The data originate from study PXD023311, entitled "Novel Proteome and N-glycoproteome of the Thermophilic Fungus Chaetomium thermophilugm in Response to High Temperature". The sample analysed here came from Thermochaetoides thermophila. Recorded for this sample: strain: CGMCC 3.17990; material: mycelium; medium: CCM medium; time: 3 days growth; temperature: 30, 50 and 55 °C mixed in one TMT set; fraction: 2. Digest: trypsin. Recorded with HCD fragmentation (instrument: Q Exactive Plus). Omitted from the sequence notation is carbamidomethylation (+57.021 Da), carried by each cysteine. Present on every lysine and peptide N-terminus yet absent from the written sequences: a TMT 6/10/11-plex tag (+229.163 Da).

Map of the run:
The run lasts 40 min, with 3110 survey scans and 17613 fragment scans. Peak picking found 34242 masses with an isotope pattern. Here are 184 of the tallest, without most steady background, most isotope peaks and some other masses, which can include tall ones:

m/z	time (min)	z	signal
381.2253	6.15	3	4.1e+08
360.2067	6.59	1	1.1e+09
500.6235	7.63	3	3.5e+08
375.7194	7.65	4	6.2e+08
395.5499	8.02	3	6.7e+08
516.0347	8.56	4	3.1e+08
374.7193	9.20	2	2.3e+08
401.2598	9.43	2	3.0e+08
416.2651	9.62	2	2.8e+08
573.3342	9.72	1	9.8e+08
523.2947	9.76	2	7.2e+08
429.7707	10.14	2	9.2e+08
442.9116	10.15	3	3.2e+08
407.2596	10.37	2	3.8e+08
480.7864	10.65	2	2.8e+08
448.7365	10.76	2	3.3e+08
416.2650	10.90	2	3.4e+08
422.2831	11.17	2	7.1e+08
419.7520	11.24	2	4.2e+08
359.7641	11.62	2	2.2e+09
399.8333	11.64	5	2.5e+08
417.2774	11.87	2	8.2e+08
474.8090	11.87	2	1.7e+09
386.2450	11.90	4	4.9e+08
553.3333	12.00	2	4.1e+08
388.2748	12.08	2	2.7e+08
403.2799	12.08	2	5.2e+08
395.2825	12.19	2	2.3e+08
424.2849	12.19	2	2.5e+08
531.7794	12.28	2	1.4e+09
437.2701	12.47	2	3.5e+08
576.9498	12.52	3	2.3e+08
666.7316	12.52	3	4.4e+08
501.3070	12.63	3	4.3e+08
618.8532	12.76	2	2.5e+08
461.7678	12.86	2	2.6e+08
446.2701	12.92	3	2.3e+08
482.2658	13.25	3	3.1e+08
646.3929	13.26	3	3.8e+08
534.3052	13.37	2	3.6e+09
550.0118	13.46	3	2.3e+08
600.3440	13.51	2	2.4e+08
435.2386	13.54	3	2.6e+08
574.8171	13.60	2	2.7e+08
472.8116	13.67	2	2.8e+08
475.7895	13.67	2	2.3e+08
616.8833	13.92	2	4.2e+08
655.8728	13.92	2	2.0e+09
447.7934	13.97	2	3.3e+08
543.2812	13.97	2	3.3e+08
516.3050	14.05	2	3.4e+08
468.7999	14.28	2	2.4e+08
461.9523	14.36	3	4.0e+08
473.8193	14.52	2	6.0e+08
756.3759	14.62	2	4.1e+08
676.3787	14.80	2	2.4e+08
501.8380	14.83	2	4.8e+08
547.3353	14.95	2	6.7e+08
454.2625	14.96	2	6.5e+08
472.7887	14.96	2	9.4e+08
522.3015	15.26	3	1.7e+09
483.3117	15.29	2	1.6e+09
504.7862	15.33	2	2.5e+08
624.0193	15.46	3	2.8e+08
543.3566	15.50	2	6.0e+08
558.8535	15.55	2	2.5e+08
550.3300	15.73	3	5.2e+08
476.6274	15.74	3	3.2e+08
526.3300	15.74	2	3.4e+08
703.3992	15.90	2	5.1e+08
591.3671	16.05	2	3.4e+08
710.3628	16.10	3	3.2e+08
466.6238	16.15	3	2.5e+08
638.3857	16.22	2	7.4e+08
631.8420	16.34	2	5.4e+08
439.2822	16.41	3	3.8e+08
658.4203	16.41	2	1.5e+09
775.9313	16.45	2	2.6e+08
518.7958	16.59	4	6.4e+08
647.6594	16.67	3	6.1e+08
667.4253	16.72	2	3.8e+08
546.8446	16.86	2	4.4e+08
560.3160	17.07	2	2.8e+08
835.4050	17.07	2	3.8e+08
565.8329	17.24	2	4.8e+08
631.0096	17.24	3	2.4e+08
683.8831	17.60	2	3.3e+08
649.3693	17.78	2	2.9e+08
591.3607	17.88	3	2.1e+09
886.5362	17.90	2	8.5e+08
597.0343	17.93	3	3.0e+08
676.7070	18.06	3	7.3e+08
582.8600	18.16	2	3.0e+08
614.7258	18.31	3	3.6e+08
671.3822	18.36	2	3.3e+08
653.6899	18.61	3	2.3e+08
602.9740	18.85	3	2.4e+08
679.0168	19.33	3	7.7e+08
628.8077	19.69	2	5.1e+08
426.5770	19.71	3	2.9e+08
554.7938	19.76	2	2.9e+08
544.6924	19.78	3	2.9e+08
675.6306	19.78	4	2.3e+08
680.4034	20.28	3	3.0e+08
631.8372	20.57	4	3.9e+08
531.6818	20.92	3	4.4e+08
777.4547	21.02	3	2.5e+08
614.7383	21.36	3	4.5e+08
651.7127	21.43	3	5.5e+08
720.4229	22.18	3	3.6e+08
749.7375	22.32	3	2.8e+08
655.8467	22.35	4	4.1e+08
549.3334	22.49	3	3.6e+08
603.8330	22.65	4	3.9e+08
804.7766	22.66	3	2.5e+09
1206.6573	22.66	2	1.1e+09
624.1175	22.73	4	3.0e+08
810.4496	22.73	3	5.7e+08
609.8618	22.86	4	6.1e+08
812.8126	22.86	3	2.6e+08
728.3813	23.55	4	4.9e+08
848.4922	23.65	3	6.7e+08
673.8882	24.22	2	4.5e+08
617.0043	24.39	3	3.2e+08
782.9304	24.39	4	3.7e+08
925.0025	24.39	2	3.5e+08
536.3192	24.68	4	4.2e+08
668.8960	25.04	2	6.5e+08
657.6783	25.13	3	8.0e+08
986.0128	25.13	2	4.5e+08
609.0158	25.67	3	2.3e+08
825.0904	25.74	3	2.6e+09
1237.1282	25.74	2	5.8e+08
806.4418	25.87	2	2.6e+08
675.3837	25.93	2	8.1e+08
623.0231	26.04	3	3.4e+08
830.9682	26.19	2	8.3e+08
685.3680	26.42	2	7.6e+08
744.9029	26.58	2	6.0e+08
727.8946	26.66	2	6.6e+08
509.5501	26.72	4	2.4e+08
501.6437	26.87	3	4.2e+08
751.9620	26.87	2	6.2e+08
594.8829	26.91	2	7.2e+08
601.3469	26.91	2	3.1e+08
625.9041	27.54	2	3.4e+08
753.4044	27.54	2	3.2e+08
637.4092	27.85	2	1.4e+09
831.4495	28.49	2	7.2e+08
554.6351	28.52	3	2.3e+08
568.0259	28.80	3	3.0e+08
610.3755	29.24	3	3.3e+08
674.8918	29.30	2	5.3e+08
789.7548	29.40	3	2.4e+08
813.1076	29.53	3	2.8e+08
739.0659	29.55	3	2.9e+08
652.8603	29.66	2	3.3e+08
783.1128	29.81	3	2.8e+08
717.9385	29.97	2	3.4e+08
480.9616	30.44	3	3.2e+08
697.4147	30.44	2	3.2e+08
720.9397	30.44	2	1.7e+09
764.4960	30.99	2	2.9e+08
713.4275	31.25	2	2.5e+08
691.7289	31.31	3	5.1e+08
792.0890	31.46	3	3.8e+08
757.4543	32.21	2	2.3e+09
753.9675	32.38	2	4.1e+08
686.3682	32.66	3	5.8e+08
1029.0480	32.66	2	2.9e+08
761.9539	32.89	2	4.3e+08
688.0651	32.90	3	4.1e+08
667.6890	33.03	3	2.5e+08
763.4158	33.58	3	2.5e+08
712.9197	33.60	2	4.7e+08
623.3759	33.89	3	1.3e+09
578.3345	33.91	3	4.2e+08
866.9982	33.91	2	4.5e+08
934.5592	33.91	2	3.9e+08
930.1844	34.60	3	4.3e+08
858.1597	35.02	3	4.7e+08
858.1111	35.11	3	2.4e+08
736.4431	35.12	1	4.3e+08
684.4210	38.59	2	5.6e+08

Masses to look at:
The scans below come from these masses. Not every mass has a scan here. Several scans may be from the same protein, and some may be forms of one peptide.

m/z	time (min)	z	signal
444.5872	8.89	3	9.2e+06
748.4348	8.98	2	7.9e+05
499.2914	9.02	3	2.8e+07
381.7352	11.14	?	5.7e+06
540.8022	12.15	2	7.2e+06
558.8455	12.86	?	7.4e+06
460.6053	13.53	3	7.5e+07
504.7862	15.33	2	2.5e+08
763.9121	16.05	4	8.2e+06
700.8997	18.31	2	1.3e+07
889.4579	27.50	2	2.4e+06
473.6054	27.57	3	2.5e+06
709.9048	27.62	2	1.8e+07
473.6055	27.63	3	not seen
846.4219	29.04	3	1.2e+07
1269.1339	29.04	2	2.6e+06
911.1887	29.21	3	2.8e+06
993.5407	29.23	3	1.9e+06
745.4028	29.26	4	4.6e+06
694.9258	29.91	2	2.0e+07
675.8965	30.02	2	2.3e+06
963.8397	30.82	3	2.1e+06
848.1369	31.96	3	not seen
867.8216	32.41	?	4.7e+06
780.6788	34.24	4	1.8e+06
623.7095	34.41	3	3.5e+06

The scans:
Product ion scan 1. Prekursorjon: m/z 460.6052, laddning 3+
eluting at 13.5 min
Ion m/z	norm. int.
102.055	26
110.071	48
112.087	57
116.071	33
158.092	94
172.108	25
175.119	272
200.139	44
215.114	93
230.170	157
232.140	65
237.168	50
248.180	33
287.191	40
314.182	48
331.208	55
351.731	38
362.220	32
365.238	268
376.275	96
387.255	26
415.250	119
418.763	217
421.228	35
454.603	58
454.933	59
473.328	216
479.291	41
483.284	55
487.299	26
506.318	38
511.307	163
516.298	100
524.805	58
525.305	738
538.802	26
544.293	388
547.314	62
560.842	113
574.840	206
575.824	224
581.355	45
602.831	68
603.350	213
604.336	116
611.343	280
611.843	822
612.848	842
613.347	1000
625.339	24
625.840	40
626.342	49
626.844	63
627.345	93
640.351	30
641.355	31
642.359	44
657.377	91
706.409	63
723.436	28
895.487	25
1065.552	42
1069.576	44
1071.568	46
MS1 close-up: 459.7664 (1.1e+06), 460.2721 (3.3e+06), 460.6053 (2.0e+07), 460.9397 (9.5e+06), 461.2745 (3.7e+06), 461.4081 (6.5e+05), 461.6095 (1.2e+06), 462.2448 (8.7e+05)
Candidate peptides:
#1 GQEM[Oxidation]VTLK, 40%
Fragment annotation: 102.055 [imm E], 230.170 [tag ion], 287.191 [b1], 376.275 [y1], 387.255 [a2], 415.250 [b2], 418.763 [y5²⁺], 454.603 [parent-H2O³⁺], 454.933 [parent-H2O³⁺ 13C], 483.284 [y6²⁺], 516.298 [a3], 544.293 [b3], 547.314 [y7²⁺]

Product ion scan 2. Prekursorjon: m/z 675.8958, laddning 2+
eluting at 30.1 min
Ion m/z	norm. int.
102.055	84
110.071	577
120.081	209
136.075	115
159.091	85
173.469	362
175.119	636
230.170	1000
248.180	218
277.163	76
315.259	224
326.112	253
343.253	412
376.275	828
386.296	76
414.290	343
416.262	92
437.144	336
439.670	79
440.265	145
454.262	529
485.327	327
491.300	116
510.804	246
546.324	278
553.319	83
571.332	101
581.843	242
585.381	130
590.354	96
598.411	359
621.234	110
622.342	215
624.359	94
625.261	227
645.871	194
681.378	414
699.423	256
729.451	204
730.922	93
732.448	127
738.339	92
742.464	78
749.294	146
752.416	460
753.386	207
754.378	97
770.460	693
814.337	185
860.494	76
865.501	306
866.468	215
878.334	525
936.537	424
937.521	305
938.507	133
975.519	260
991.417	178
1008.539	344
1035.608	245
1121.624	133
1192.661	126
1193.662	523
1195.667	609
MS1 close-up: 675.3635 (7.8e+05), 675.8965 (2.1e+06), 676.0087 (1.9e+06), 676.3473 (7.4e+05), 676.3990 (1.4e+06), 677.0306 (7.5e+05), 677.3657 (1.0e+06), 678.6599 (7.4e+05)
Candidate peptides:
#1 LAALMMDK, 99%
Fragment annotation: 230.170 [tag ion], 315.259 [a1], 343.253 [b1], 376.275 [y1], 386.296 [a2], 414.290 [b2], 485.327 [b3], 491.300 [y2], 598.411 [b4], 622.342 [y3], 729.451 [b5], 753.386 [y4], 860.494 [b6], 866.468 [y5], 975.519 [b7], 1008.539 [y7]

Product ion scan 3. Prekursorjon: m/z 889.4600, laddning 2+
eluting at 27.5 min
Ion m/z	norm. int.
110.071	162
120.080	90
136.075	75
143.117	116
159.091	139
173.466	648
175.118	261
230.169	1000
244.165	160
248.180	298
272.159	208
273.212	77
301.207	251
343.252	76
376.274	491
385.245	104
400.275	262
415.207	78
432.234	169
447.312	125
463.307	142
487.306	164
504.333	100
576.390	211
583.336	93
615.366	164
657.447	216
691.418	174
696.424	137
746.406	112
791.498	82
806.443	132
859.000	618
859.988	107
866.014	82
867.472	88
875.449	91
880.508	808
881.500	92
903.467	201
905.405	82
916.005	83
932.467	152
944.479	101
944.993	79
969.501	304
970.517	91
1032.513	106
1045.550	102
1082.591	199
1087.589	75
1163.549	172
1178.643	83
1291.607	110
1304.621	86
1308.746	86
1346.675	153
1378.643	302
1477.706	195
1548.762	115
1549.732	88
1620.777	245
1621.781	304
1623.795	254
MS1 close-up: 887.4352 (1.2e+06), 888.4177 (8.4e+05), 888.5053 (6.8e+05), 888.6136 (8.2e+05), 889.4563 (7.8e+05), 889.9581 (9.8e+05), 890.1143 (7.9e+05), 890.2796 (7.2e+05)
Candidate peptides:
#1 AVSQMEGITAEWAR, 99%
Fragment annotation: 159.091 [imm W], 175.118 [y1], 230.169 [tag ion], 272.159 [internal-GIT], 273.212 [a1], 301.207 [b1], 400.275 [b2], 415.207 [y3-NH3], 432.234 [y3], 487.306 [b3], 615.366 [b4], 746.406 [b5], 875.449 [b6], 903.467 [y8], 932.467 [b7], 1032.513 [y9], 1045.550 [b8], 1163.549 [y10], 1291.607 [y11], 1346.675 [b11], 1378.643 [y12], 1477.706 [y13]

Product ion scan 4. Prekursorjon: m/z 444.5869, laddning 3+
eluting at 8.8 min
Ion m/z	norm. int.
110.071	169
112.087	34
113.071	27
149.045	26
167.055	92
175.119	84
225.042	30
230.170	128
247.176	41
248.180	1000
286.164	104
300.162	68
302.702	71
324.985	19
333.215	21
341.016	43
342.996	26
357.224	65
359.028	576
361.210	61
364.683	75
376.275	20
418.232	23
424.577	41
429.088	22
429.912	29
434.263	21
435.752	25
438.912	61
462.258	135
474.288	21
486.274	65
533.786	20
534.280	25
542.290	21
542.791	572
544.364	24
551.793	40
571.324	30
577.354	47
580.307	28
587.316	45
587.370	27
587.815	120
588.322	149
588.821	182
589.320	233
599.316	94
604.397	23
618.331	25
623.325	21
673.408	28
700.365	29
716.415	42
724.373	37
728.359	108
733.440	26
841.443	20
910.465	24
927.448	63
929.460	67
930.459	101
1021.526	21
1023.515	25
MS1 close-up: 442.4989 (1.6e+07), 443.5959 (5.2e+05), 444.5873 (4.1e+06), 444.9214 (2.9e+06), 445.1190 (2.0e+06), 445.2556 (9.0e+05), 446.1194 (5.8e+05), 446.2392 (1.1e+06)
Candidate peptides: no confident match

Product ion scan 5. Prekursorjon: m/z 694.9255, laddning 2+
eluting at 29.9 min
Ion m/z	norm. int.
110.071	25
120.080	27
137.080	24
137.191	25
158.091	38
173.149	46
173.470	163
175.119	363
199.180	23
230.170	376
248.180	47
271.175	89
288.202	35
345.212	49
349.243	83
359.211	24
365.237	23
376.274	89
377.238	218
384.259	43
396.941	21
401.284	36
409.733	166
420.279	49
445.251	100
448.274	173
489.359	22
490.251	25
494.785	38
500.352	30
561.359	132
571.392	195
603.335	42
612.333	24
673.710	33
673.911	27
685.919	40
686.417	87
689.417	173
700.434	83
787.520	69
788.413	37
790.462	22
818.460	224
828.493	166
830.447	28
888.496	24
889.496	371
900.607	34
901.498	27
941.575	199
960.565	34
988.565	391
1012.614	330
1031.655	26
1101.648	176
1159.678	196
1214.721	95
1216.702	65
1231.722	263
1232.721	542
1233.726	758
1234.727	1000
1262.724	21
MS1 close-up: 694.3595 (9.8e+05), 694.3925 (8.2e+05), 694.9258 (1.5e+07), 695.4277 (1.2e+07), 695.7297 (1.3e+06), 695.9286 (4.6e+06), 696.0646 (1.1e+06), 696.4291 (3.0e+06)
Candidate peptides:
#1 FALQEAVILR, 99%
Fragment annotation: 120.080 [imm F], 158.091 [y1-NH3], 175.119 [y1], 230.170 [tag ion], 271.175 [y2-NH3], 288.202 [y2], 349.243 [a1], 377.238 [b1], 384.259 [y3-NH3], 401.284 [y3], 420.279 [a2], 448.274 [b2], 500.352 [y4], 561.359 [b3], 571.392 [y5], 685.919 [parent-H2O²⁺], 686.417 [parent-NH3²⁺], 689.417 [b4], 700.434 [y6], 790.462 [a5], 818.460 [b5], 828.493 [y7], 889.496 [b6], 941.575 [y8], 960.565 [a7], 988.565 [b7], 1012.614 [y9], 1101.648 [b8], 1214.721 [b9]
Likely interfering peptide: EMIANLLK, charge 2, m/z 695.43; its peaks: 376.274 [y1], 489.359 [y2], 490.251 [b2], 603.335 [b3], 787.520 [y5], 788.413 [b5], 900.607 [y6], 901.498 [b6]

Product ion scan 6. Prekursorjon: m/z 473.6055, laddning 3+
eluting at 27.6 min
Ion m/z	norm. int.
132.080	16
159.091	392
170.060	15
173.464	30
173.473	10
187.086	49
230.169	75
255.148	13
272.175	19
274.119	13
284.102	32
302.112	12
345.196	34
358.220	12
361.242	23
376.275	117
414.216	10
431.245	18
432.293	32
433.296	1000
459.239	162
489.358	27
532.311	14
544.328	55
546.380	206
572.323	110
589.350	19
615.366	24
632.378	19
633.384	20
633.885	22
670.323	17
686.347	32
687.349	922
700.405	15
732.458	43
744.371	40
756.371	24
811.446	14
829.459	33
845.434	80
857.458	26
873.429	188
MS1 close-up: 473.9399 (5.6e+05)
Candidate peptides:
#1 DNLDWLGK, 99%
Fragment annotation: 159.091 [imm W], 230.169 [tag ion], 274.119 [internal-DW-CO], 302.112 [internal-DW], 345.196 [b1], 358.220 [y4-NH3²⁺], 376.275 [y1], 431.245 [a2], 433.296 [y2], 459.239 [b2], 544.328 [a3], 546.380 [y3], 572.323 [b3], 670.323 [b4-NH3], 687.349 [b4], 732.458 [y4], 845.434 [a5], 873.429 [b5]

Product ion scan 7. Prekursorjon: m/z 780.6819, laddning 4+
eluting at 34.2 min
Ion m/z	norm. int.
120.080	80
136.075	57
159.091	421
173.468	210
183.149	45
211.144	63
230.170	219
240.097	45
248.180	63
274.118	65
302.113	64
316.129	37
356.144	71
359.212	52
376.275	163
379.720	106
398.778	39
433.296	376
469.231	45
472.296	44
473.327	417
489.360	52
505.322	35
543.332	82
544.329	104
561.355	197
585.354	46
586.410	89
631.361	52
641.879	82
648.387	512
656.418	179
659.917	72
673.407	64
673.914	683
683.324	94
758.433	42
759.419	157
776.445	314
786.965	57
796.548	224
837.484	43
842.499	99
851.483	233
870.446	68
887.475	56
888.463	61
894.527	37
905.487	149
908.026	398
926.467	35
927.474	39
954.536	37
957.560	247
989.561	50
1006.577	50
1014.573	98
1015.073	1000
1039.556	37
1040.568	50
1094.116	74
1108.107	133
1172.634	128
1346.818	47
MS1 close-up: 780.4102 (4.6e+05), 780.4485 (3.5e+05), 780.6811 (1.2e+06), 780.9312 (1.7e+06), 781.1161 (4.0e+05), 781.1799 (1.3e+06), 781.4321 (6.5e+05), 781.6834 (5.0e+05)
Candidate peptides: unknown

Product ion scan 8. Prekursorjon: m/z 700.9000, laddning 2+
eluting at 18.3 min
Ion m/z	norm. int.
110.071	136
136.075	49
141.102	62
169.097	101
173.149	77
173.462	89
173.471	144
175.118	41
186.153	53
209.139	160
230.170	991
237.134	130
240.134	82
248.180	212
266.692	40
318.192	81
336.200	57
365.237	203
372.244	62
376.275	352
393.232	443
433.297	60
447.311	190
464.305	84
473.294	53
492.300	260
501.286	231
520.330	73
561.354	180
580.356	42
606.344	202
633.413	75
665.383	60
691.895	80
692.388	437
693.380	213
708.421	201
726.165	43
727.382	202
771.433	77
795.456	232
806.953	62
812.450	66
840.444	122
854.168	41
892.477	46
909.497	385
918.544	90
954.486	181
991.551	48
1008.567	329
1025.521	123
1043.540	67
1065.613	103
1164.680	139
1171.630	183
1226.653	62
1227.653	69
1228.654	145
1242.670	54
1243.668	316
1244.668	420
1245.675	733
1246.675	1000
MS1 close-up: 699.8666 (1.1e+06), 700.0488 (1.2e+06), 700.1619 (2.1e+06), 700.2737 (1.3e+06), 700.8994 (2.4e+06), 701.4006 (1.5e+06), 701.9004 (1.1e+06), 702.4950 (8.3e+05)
Candidate peptides:
#1 YVNSFNAK, 99%
Fragment annotation: 136.075 [imm Y], 230.170 [tag ion], 365.237 [a1], 376.275 [y1], 393.232 [b1], 447.311 [y2], 464.305 [a2], 492.300 [b2], 561.354 [y3], 606.344 [b3], 665.383 [a4], 691.895 [parent-H2O²⁺], 692.388 [parent-NH3²⁺], 693.380 [b4], 708.421 [y4], 795.456 [y5], 812.450 [a5], 840.444 [b5], 892.477 [y6-NH3], 909.497 [y6], 954.486 [b6], 1008.567 [y7], 1025.521 [b7]

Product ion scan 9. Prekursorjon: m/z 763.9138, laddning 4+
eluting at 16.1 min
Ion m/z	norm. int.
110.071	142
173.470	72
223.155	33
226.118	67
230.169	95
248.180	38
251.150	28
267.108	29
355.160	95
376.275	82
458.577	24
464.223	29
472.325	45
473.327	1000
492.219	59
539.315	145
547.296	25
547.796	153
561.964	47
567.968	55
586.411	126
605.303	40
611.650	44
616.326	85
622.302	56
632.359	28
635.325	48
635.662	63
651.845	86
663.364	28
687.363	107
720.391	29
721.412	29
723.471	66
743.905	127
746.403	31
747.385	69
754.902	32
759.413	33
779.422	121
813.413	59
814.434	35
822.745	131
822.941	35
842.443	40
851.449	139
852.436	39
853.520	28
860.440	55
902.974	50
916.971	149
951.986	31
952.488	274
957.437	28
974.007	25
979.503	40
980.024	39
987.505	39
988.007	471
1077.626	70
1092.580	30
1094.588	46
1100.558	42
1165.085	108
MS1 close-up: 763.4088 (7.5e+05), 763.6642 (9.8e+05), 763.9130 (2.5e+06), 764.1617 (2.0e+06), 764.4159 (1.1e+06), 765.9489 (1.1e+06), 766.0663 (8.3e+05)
Candidate peptides:
#1 YNDKDHAALASGMAAPQEHIPK isolated at M+1, 99%
Fragment annotation: 110.071 [imm H], 223.155 [internal-HI-CO], 226.118 [internal-PQ], 230.169 [tag ion], 251.150 [internal-HI], 267.108 [internal-EH], 355.160 [internal-PQE], 376.275 [y1], 458.577 [b8³⁺], 473.327 [y2], 492.219 [internal-PQEH], 539.315 [y7²⁺], 547.796 [b5²⁺], 567.968 [b12³⁺], 586.411 [y3], 605.303 [internal-PQEHI], 611.650 [b13³⁺], 616.326 [b6²⁺], 622.302 [b3], 635.325 [b14³⁺], 635.662 [b14³⁺ 13C], 651.845 [b7²⁺], 687.363 [b8²⁺], 723.471 [y4], 743.905 [b9²⁺], 779.422 [b10²⁺], 814.434 [b11-NH3²⁺], 822.745 [b19³⁺], 822.941 [b11²⁺], 842.443 [b12-H2O²⁺], 851.449 [b12²⁺], 860.440 [b20³⁺], 916.971 [b13²⁺], 952.488 [b14²⁺], 988.007 [b15²⁺], 1077.626 [y7], 1094.588 [b5], 1100.558 [b17²⁺], 1165.085 [b18²⁺]

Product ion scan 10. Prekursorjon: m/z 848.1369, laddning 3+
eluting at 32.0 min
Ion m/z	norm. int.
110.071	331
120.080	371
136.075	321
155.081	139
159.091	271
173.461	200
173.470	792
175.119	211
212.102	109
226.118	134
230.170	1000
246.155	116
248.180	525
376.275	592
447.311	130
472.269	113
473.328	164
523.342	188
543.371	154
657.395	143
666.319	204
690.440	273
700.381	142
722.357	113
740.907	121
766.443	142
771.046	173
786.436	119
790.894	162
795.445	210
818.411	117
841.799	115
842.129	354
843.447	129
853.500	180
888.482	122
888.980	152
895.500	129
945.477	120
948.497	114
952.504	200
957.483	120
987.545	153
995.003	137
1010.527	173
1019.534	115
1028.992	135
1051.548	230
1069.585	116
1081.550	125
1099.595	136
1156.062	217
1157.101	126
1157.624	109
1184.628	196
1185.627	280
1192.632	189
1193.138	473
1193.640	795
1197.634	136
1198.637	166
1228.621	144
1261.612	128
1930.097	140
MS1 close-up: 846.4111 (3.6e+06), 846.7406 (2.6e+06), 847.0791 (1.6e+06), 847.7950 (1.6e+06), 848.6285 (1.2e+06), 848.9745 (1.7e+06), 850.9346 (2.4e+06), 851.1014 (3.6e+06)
Candidate peptides:
#1 NGAIEELKFEGEGWFK isolated at M+1, 99%
Fragment annotation: 120.080 [imm F], 159.091 [imm W], 230.170 [tag ion], 376.275 [y1], 472.269 [b3], 523.342 [y2], 657.395 [b8²⁺], 766.443 [y4], 786.436 [b10-H2O²⁺], 795.445 [b10²⁺], 841.799 [parent-H2O³⁺], 842.129 [parent-NH3³⁺], 843.447 [b6], 888.482 [b12²⁺], 888.980 [b12²⁺ 13C], 952.504 [y6], 1081.550 [y7], 1099.595 [y15²⁺], 1228.621 [y8]

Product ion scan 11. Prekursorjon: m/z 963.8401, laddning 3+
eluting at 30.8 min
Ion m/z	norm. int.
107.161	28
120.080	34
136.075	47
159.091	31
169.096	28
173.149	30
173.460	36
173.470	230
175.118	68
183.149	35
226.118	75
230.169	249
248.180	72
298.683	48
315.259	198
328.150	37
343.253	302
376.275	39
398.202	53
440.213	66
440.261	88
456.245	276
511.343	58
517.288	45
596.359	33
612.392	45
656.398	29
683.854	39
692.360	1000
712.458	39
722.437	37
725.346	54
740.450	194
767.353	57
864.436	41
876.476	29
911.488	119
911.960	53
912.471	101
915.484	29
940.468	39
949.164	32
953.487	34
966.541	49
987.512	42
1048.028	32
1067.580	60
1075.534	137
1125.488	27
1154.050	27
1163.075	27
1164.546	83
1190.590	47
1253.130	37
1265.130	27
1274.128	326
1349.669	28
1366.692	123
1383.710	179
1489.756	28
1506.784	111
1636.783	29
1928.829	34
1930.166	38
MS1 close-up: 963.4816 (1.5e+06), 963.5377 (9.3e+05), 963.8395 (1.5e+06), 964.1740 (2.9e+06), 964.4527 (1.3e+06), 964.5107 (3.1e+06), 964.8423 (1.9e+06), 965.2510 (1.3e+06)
Candidate peptides:
#1 LPATQPETPLNDPLFDWERPAPR, 99%
Fragment annotation: 120.080 [imm F], 159.091 [imm W], 169.096 [internal-PA], 175.118 [y1], 226.118 [internal-QP], 230.169 [tag ion], 298.683 [y5²⁺], 315.259 [a1], 328.150 [internal-PET], 343.253 [b1], 398.202 [internal-PATQ], 440.213 [internal-PLND], 440.261 [y4], 456.245 [y7²⁺], 511.343 [b3], 596.359 [y5], 612.392 [b4], 683.854 [y11-NH3²⁺], 692.360 [y11²⁺], 722.437 [b5-H2O], 740.450 [b5], 911.488 [y7], 911.960 [y15²⁺], 953.487 [y16-H2O²⁺], 966.541 [b7], 1067.580 [b8], 1075.534 [y18²⁺], 1274.128 [y22²⁺], 1349.669 [b22-NH3²⁺], 1366.692 [y11-NH3], 1383.710 [y11], 1489.756 [b12-NH3], 1506.784 [b12]

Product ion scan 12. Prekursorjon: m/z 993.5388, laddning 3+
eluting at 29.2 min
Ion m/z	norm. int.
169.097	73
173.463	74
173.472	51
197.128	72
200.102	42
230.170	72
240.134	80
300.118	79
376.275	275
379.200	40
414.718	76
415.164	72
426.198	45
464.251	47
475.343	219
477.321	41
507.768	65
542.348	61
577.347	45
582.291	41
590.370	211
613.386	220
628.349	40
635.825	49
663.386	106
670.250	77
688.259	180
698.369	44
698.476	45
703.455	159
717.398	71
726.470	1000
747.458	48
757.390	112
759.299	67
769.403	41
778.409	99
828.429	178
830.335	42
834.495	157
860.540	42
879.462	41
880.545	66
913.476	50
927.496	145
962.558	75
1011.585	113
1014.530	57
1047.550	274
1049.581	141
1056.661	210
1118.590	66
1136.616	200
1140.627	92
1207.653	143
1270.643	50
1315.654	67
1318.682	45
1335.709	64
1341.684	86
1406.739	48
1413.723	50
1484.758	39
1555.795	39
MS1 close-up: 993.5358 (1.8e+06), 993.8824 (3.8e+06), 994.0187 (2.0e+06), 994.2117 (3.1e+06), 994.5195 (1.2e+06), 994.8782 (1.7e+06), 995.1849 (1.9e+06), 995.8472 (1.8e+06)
Candidate peptides:
#1 LTDASPEAANAAPDAANIPVLGLSNK, 90%
Fragment annotation: 230.170 [tag ion], 376.275 [y1], 577.347 [y3], 717.398 [b5], 747.458 [y5], 860.540 [y6], 879.462 [y25³⁺], 1014.530 [b8], 1056.661 [y8], 1270.643 [b11], 1318.682 [y25²⁺], 1341.684 [b12]

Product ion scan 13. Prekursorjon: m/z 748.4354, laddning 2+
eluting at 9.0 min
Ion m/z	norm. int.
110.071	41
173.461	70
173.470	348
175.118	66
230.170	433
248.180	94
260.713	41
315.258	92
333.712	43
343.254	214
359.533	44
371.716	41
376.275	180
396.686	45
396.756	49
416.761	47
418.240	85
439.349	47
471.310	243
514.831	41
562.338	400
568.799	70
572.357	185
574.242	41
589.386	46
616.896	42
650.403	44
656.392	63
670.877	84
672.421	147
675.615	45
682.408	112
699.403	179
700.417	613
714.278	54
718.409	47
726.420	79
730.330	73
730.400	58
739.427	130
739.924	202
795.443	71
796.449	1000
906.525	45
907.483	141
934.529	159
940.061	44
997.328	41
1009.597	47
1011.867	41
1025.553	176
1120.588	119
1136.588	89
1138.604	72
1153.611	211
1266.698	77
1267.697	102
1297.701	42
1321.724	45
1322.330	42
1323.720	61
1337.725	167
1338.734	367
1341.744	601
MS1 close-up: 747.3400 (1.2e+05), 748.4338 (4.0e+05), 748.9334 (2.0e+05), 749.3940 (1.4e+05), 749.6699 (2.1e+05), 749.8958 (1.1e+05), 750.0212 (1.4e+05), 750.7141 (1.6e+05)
Candidate peptides:
#1 LQTQPHGEK, 99%
Fragment annotation: 110.071 [imm H], 230.170 [tag ion], 315.258 [a1], 343.254 [b1], 376.275 [y1], 471.310 [b2], 562.338 [y3], 568.799 [y8-NH3²⁺], 572.357 [b3], 672.421 [a4], 682.408 [b4-H2O], 699.403 [y4], 700.417 [b4], 739.427 [parent-H2O²⁺], 739.924 [parent-NH3²⁺], 796.449 [y5], 907.483 [y6-NH3], 934.529 [b6], 1025.553 [y7], 1120.588 [b8], 1136.588 [y8-NH3], 1153.611 [y8]

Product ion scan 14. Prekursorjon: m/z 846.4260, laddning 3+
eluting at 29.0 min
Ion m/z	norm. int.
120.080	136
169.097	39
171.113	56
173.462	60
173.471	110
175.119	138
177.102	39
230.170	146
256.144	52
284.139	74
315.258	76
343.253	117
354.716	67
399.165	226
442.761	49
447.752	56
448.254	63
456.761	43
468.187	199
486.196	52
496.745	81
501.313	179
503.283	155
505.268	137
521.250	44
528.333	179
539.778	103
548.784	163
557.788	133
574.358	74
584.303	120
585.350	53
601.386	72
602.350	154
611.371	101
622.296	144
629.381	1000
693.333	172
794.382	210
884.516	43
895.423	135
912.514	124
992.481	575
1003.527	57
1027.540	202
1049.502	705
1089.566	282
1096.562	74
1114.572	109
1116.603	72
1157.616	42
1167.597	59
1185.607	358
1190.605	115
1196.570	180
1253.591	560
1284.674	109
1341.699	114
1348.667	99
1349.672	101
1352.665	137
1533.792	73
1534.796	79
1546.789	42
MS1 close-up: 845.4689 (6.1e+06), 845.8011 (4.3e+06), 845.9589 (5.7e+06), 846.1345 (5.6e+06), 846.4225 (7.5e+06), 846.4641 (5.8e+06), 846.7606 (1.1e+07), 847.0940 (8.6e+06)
Candidate peptides:
#1 LGQTPWDSAVGFGPTTATCSVR, 99%
Fragment annotation: 120.080 [imm F], 171.113 [internal-AV], 175.119 [y1], 230.170 [tag ion], 256.144 [internal-PW-CO], 284.139 [internal-PW], 315.258 [a1], 343.253 [b1], 399.165 [internal-PWD], 486.196 [internal-PWDS], 496.745 [y9²⁺], 521.250 [y4], 528.333 [b3], 601.386 [a4], 611.371 [b4-H2O], 622.296 [y5], 629.381 [b4], 693.333 [y6], 794.382 [y7], 884.516 [a6], 895.423 [y8], 912.514 [b6], 992.481 [y9], 1027.540 [b7], 1049.502 [y10], 1096.562 [b8-H2O], 1114.572 [b8], 1157.616 [a9], 1167.597 [b9-H2O], 1185.607 [b9], 1196.570 [y11], 1253.591 [y12], 1284.674 [b10], 1341.699 [b11], 1352.665 [y13]

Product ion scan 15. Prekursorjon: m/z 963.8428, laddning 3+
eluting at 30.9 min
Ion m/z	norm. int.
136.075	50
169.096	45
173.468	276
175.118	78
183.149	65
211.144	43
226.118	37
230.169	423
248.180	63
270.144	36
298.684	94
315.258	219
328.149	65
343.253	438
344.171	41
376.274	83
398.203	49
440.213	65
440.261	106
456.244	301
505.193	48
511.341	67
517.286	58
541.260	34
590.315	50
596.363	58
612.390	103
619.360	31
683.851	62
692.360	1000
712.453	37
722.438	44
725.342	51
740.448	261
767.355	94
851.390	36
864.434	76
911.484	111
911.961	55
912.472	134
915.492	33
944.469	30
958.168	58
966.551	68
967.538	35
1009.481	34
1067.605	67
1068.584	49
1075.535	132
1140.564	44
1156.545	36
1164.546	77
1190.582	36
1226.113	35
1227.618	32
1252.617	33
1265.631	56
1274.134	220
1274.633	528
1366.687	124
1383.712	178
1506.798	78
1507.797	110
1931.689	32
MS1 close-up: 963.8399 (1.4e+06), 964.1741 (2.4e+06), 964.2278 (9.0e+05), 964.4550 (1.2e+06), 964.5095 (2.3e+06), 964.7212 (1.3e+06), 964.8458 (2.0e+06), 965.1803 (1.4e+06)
The same precursor as scan 11 and at about the same time. Shared peaks include that scan's y5, y5²⁺, y7, y7²⁺, y11, y11²⁺, y15²⁺ and y18²⁺.
Candidate peptides:
#1 LPATQPETPLNDPLFDWERPAPR, 99%
Fragment annotation: 169.096 [internal-PA], 175.118 [y1], 183.149 [internal-PL-CO], 211.144 [internal-PL], 226.118 [internal-QP], 230.169 [tag ion], 270.144 [internal-PAT], 298.684 [y5²⁺], 315.258 [a1], 328.149 [internal-PET], 343.253 [b1], 398.203 [internal-PATQ], 440.213 [internal-PLND], 440.261 [y4], 456.244 [y7²⁺], 511.341 [b3], 596.363 [y5], 612.390 [b4], 683.851 [y11-NH3²⁺], 692.360 [y11²⁺], 712.453 [a5], 722.438 [b5-H2O], 740.448 [b5], 911.484 [y7], 911.961 [y15²⁺], 958.168 [parent-NH3³⁺], 966.551 [b7], 1009.481 [y8-NH3], 1075.535 [y18²⁺], 1156.545 [y9-NH3], 1265.631 [b20-NH3²⁺], 1366.687 [y11-NH3], 1383.712 [y11], 1506.798 [b12], 1507.797 [b12 13C]

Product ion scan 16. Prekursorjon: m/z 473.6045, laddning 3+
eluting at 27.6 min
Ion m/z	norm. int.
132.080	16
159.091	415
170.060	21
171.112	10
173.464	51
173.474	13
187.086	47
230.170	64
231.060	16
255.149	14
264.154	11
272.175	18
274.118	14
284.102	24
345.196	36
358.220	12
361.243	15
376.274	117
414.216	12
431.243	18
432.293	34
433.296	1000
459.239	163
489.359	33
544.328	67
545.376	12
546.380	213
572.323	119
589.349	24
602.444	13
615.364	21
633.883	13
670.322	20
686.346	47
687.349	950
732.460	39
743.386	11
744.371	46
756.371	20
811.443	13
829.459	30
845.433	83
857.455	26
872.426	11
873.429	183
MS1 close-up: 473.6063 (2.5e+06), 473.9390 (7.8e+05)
The same precursor as scan 6 and at about the same time. Recurring here: scan 6's b2, b3, b4, b5, y1, y2, y3 and y4.
Candidate peptides:
#1 DNLDWLGK, 99%
Fragment annotation: 159.091 [imm W], 171.112 [internal-LG], 230.170 [tag ion], 345.196 [b1], 358.220 [y4-NH3²⁺], 376.274 [y1], 431.243 [a2], 433.296 [y2], 459.239 [b2], 544.328 [a3], 546.380 [y3], 572.323 [b3], 670.322 [b4-NH3], 687.349 [b4], 732.460 [y4], 845.433 [a5], 873.429 [b5]

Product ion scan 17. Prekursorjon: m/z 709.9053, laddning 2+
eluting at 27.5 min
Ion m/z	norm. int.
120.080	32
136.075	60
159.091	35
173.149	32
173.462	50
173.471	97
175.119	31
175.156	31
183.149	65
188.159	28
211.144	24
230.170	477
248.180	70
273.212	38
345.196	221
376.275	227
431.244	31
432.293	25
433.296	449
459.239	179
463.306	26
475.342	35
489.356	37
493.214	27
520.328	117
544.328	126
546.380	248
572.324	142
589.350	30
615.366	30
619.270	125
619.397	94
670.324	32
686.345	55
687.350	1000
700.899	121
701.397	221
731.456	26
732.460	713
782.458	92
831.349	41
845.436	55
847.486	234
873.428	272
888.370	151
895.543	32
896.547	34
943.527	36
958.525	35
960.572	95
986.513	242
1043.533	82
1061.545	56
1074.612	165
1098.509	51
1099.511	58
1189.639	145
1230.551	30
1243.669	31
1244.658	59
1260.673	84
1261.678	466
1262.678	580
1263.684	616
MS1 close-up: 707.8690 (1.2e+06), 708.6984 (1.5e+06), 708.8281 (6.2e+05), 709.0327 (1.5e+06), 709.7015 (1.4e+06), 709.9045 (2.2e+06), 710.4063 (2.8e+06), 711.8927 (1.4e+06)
The same neutral mass as scan 6, in a different charge state and at about the same time. Recurring here: scan 6's b2, b3, b4, b5, y1, y2, y3 and y4.
Candidate peptides:
#1 DNLDWLGK, 99%
Fragment annotation: 159.091 [imm W], 230.170 [tag ion], 345.196 [b1], 376.275 [y1], 431.244 [a2], 433.296 [y2], 459.239 [b2], 544.328 [a3], 546.380 [y3], 572.324 [b3], 670.324 [b4-NH3], 687.350 [b4], 700.899 [parent-H2O²⁺], 701.397 [parent-NH3²⁺], 732.460 [y4], 845.436 [a5], 847.486 [y5], 873.428 [b5], 960.572 [y6], 986.513 [b6], 1043.533 [b7], 1074.612 [y7]

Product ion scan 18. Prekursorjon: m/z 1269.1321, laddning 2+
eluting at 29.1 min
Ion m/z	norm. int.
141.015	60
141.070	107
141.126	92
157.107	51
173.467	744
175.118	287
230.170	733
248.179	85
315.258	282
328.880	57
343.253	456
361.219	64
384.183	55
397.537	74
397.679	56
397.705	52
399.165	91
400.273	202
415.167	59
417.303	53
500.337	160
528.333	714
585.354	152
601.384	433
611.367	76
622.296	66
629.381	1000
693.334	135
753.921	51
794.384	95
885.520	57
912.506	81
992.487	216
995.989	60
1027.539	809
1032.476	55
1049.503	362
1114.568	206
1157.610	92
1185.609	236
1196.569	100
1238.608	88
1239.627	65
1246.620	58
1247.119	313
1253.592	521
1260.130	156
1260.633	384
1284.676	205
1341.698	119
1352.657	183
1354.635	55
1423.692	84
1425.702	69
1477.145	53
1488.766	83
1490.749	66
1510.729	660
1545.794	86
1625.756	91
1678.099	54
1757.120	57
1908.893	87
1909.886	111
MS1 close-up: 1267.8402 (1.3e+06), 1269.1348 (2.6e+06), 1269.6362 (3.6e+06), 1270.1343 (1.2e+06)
Same neutral mass as scan 14, at another charge and at about the same time. Shared peaks include scan 14's y5, y6, y7, y9, y10, y11, y12 and y13.
Candidate peptides:
#1 LGQTPWDSAVGFGPTTATCSVR, 99%
Fragment annotation: 157.107 [y1-H2O], 175.118 [y1], 230.170 [tag ion], 315.258 [a1], 343.253 [b1], 361.219 [y3], 399.165 [internal-PWD], 400.273 [b2], 500.337 [a3], 528.333 [b3], 601.384 [a4], 611.367 [b4-H2O], 622.296 [y5], 629.381 [b4], 693.334 [y6], 794.384 [y7], 912.506 [b6], 992.487 [y9], 1027.539 [b7], 1032.476 [y10-NH3], 1049.503 [y10], 1114.568 [b8], 1157.610 [a9], 1185.609 [b9], 1196.569 [y11], 1253.592 [y12], 1260.130 [parent-H2O²⁺], 1260.633 [parent-H2O²⁺ 13C], 1284.676 [b10], 1341.698 [b11], 1352.657 [y13], 1423.692 [y14], 1488.766 [b12], 1510.729 [y15], 1545.794 [b13], 1625.756 [y16], 1908.893 [y18], 1909.886 [y18 13C]

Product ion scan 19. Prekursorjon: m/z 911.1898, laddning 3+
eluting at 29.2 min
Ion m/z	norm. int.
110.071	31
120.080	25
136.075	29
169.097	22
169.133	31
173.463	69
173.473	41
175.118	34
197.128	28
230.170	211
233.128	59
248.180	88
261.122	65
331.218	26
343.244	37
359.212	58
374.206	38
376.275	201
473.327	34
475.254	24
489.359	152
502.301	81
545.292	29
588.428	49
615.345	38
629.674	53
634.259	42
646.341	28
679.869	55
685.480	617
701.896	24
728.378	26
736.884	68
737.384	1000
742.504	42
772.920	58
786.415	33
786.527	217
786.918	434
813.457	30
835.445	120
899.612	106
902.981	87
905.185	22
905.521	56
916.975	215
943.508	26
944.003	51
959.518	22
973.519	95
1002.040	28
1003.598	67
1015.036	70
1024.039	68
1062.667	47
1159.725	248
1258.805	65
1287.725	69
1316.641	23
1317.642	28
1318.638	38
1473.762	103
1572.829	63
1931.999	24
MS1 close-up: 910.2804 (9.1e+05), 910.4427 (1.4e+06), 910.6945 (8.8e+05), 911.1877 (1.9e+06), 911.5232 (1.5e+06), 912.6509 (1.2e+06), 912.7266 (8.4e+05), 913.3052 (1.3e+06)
Candidate peptides: none found

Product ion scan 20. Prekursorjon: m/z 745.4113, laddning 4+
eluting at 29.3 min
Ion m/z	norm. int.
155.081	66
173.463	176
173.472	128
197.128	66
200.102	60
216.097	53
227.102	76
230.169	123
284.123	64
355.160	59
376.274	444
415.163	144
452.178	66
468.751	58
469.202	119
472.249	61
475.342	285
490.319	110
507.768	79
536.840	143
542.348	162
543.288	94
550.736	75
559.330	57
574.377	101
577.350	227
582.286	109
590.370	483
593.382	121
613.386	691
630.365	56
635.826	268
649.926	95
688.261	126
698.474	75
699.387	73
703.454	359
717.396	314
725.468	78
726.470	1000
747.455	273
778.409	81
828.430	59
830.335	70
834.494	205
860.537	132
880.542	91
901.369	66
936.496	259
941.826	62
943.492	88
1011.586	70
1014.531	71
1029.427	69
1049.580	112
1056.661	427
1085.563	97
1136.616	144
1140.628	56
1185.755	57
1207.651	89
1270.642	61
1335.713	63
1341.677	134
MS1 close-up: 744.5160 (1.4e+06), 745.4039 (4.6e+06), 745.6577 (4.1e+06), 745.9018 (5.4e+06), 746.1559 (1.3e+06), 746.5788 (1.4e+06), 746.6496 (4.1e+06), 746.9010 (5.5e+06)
Same neutral mass as scan 12, at another charge and at about the same time. Recurring here: scan 12's b8, b11, b12, y1, y3, y5, y6 and y8.
Candidate peptides:
#1 LTDASPEAANAAPDAANIPVLGLSNK, 99%
Fragment annotation: 230.169 [tag ion], 284.123 [internal-APD], 355.160 [internal-AAPD], 376.274 [y1], 469.202 [internal-PDAAN], 490.319 [y2], 559.330 [b3], 577.350 [y3], 582.286 [internal-PDAANI], 630.365 [b4], 699.387 [b5-H2O], 717.396 [b5], 747.455 [y5], 860.537 [y6], 943.492 [b7], 1014.531 [b8], 1056.661 [y8], 1085.563 [b9], 1270.642 [b11], 1341.677 [b12]

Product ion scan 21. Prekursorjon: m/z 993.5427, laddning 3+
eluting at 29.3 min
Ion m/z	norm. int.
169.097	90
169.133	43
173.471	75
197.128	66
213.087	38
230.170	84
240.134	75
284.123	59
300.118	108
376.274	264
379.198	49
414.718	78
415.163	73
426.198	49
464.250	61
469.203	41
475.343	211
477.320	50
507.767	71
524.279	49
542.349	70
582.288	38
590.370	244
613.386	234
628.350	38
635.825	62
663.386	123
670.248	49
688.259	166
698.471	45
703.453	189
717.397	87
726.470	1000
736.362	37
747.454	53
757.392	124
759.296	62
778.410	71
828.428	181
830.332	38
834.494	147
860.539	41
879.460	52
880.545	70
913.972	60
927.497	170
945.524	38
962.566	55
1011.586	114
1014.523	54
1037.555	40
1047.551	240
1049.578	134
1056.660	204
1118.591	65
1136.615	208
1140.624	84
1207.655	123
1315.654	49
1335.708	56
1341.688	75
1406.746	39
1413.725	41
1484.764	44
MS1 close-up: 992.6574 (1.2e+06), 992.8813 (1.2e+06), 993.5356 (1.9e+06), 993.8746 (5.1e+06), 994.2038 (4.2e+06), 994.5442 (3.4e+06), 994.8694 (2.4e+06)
The same neutral mass as scan 20, at another charge and at about the same time. Shared peaks include scan 20's b5, b8, b12, y1, y5, y6 and y8.
Candidate peptides:
#1 LTDASPEAANAAPDAANIPVLGLSNK, 90%
Fragment annotation: 230.170 [tag ion], 376.274 [y1], 717.397 [b5], 747.454 [y5], 860.539 [y6], 879.460 [y25³⁺], 1014.523 [b8], 1056.660 [y8], 1341.688 [b12]

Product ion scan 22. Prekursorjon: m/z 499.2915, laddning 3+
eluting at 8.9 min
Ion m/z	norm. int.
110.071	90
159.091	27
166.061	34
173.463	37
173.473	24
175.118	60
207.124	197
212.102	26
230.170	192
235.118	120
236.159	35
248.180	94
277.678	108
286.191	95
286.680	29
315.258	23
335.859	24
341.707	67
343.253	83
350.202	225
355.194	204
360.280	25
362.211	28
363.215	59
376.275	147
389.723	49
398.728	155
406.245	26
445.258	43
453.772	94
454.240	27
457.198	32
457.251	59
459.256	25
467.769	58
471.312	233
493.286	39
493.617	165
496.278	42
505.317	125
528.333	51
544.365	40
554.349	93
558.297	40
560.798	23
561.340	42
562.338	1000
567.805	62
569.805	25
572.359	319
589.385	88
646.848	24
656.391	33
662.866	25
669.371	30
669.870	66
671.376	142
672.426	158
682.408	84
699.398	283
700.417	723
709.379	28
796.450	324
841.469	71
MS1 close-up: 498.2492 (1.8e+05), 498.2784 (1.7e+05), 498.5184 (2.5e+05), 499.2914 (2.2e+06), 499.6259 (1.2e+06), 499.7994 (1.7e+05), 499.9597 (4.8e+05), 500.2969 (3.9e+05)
Same neutral mass as scan 13, at another charge and at about the same time. Recurring here: scan 13's b1, b2, b3, b4, y1, y3, y4 and y5.
Candidate peptides:
#1 LQTQPHGEK, 99%
Fragment annotation: 110.071 [imm H], 207.124 [internal-PH-CO], 230.170 [tag ion], 235.118 [internal-PH], 315.258 [a1], 343.253 [b1], 350.202 [y4²⁺], 376.275 [y1], 389.723 [y5-H2O²⁺], 398.728 [y5²⁺], 454.240 [y6-NH3²⁺], 459.256 [b6-NH3²⁺], 467.769 [b6²⁺], 471.312 [b2], 493.286 [parent-H2O³⁺], 493.617 [parent-NH3³⁺], 496.278 [b7²⁺], 505.317 [y2], 544.365 [a3], 554.349 [b3-H2O], 560.798 [b8²⁺], 562.338 [y3], 572.359 [b3], 672.426 [a4], 682.408 [b4-H2O], 699.398 [y4], 700.417 [b4], 796.450 [y5]

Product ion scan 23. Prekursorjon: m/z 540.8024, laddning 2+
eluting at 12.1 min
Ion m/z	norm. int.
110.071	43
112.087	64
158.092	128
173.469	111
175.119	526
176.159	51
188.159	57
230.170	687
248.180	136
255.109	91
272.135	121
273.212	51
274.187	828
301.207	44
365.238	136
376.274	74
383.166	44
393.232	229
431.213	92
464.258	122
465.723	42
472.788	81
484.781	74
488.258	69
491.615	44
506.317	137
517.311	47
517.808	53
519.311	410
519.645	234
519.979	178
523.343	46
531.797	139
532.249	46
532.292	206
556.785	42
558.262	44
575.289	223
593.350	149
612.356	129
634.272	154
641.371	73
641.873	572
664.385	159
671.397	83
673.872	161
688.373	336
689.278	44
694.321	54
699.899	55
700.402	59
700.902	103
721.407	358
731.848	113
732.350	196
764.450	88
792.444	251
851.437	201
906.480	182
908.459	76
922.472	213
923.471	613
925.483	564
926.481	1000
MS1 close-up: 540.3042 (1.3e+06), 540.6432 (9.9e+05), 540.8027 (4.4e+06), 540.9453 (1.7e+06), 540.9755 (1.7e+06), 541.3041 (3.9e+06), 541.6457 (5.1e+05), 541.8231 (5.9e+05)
Candidate peptides:
#1 YLSAGANR, 99%
Fragment annotation: 112.087 [imm R-NH3], 158.092 [y1-NH3], 175.119 [y1], 230.170 [tag ion], 272.135 [y2-NH3], 365.238 [a1], 393.232 [b1], 488.258 [y5], 506.317 [b2], 531.797 [parent-H2O²⁺], 532.292 [parent-NH3²⁺], 558.262 [y6-NH3], 575.289 [y6], 593.350 [b3], 664.385 [b4], 688.373 [y7], 721.407 [b5], 764.450 [a6], 792.444 [b6], 906.480 [b7]

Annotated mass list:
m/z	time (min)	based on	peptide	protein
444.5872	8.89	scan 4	not assigned	-
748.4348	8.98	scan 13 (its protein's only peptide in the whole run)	LQTQPHGEK	Carrier protein (Ymc1)-like protein (G0S278) (rests on one peptide)
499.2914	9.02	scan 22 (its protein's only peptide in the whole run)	LQTQPHGEK	Carrier protein (Ymc1)-like protein (G0S278) (rests on one peptide)
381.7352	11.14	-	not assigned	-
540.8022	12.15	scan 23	YLSAGANR	Elongator complex protein 2 (G0SE12)
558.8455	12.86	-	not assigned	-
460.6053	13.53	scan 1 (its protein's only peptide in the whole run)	GQEM[Oxidation]VTLK (only a guess)	Uncharacterized protein (G0S352), if the peptide is right (rests on one peptide)
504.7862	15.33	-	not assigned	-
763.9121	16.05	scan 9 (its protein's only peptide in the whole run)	YNDKDHAALASGMAAPQEHIPK isolated at M+1	Hyaluronan/mRNA-binding protein domain-containing protein (G0SEB7) (rests on one peptide)
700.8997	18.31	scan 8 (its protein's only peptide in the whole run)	YVNSFNAK	CDC50 (rests on one peptide)
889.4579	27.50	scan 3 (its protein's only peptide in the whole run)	AVSQMEGITAEWAR	Karyogamy protein (G0SGT2) (rests on one peptide)
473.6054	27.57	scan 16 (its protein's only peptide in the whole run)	DNLDWLGK	26S proteasome regulatory subunit RPN2 (G0S2R3) (rests on one peptide)
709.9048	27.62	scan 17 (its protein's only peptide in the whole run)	DNLDWLGK	26S proteasome regulatory subunit RPN2 (G0S2R3) (rests on one peptide)
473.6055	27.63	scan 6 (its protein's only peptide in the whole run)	DNLDWLGK	26S proteasome regulatory subunit RPN2 (G0S2R3) (rests on one peptide)
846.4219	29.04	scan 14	LGQTPWDSAVGFGPTTATCSVR	Uncharacterized protein (G0SCL0)
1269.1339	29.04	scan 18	LGQTPWDSAVGFGPTTATCSVR	Uncharacterized protein (G0SCL0)
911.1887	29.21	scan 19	not assigned	-
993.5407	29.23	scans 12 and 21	LTDASPEAANAAPDAANIPVLGLSNK	Elongator complex protein 2 (G0SE12)
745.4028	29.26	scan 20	LTDASPEAANAAPDAANIPVLGLSNK	Elongator complex protein 2 (G0SE12)
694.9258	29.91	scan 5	FALQEAVILR	Uncharacterized protein (G0SCL0)
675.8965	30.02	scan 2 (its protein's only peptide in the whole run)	LAALMMDK	DUF8035 domain-containing protein (G0S1L1) (rests on one peptide)
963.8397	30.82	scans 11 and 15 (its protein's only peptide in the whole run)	LPATQPETPLNDPLFDWERPAPR	non-specific serine/threonine protein kinase (G0SD70) (rests on one peptide)
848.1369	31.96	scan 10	NGAIEELKFEGEGWFK isolated at M+1	Uncharacterized protein (G0SCL0)
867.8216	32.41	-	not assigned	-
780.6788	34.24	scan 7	not assigned	-
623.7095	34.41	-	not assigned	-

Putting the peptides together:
- Scans 5, 10, 14 and 18: 3 peptides of Uncharacterized protein (CTHT_0057610, G0SCL0, Chaetomium thermophilum). These scans cover residues 63-84 and 127-152 of its 206 residues.
- Scans 12, 20, 21 and 23: 2 peptides of Elongator complex protein 2 (CTHT_0062040, G0SE12, Chaetomium thermophilum). These scans cover residues 14-21 and 506-531 of its 858 residues.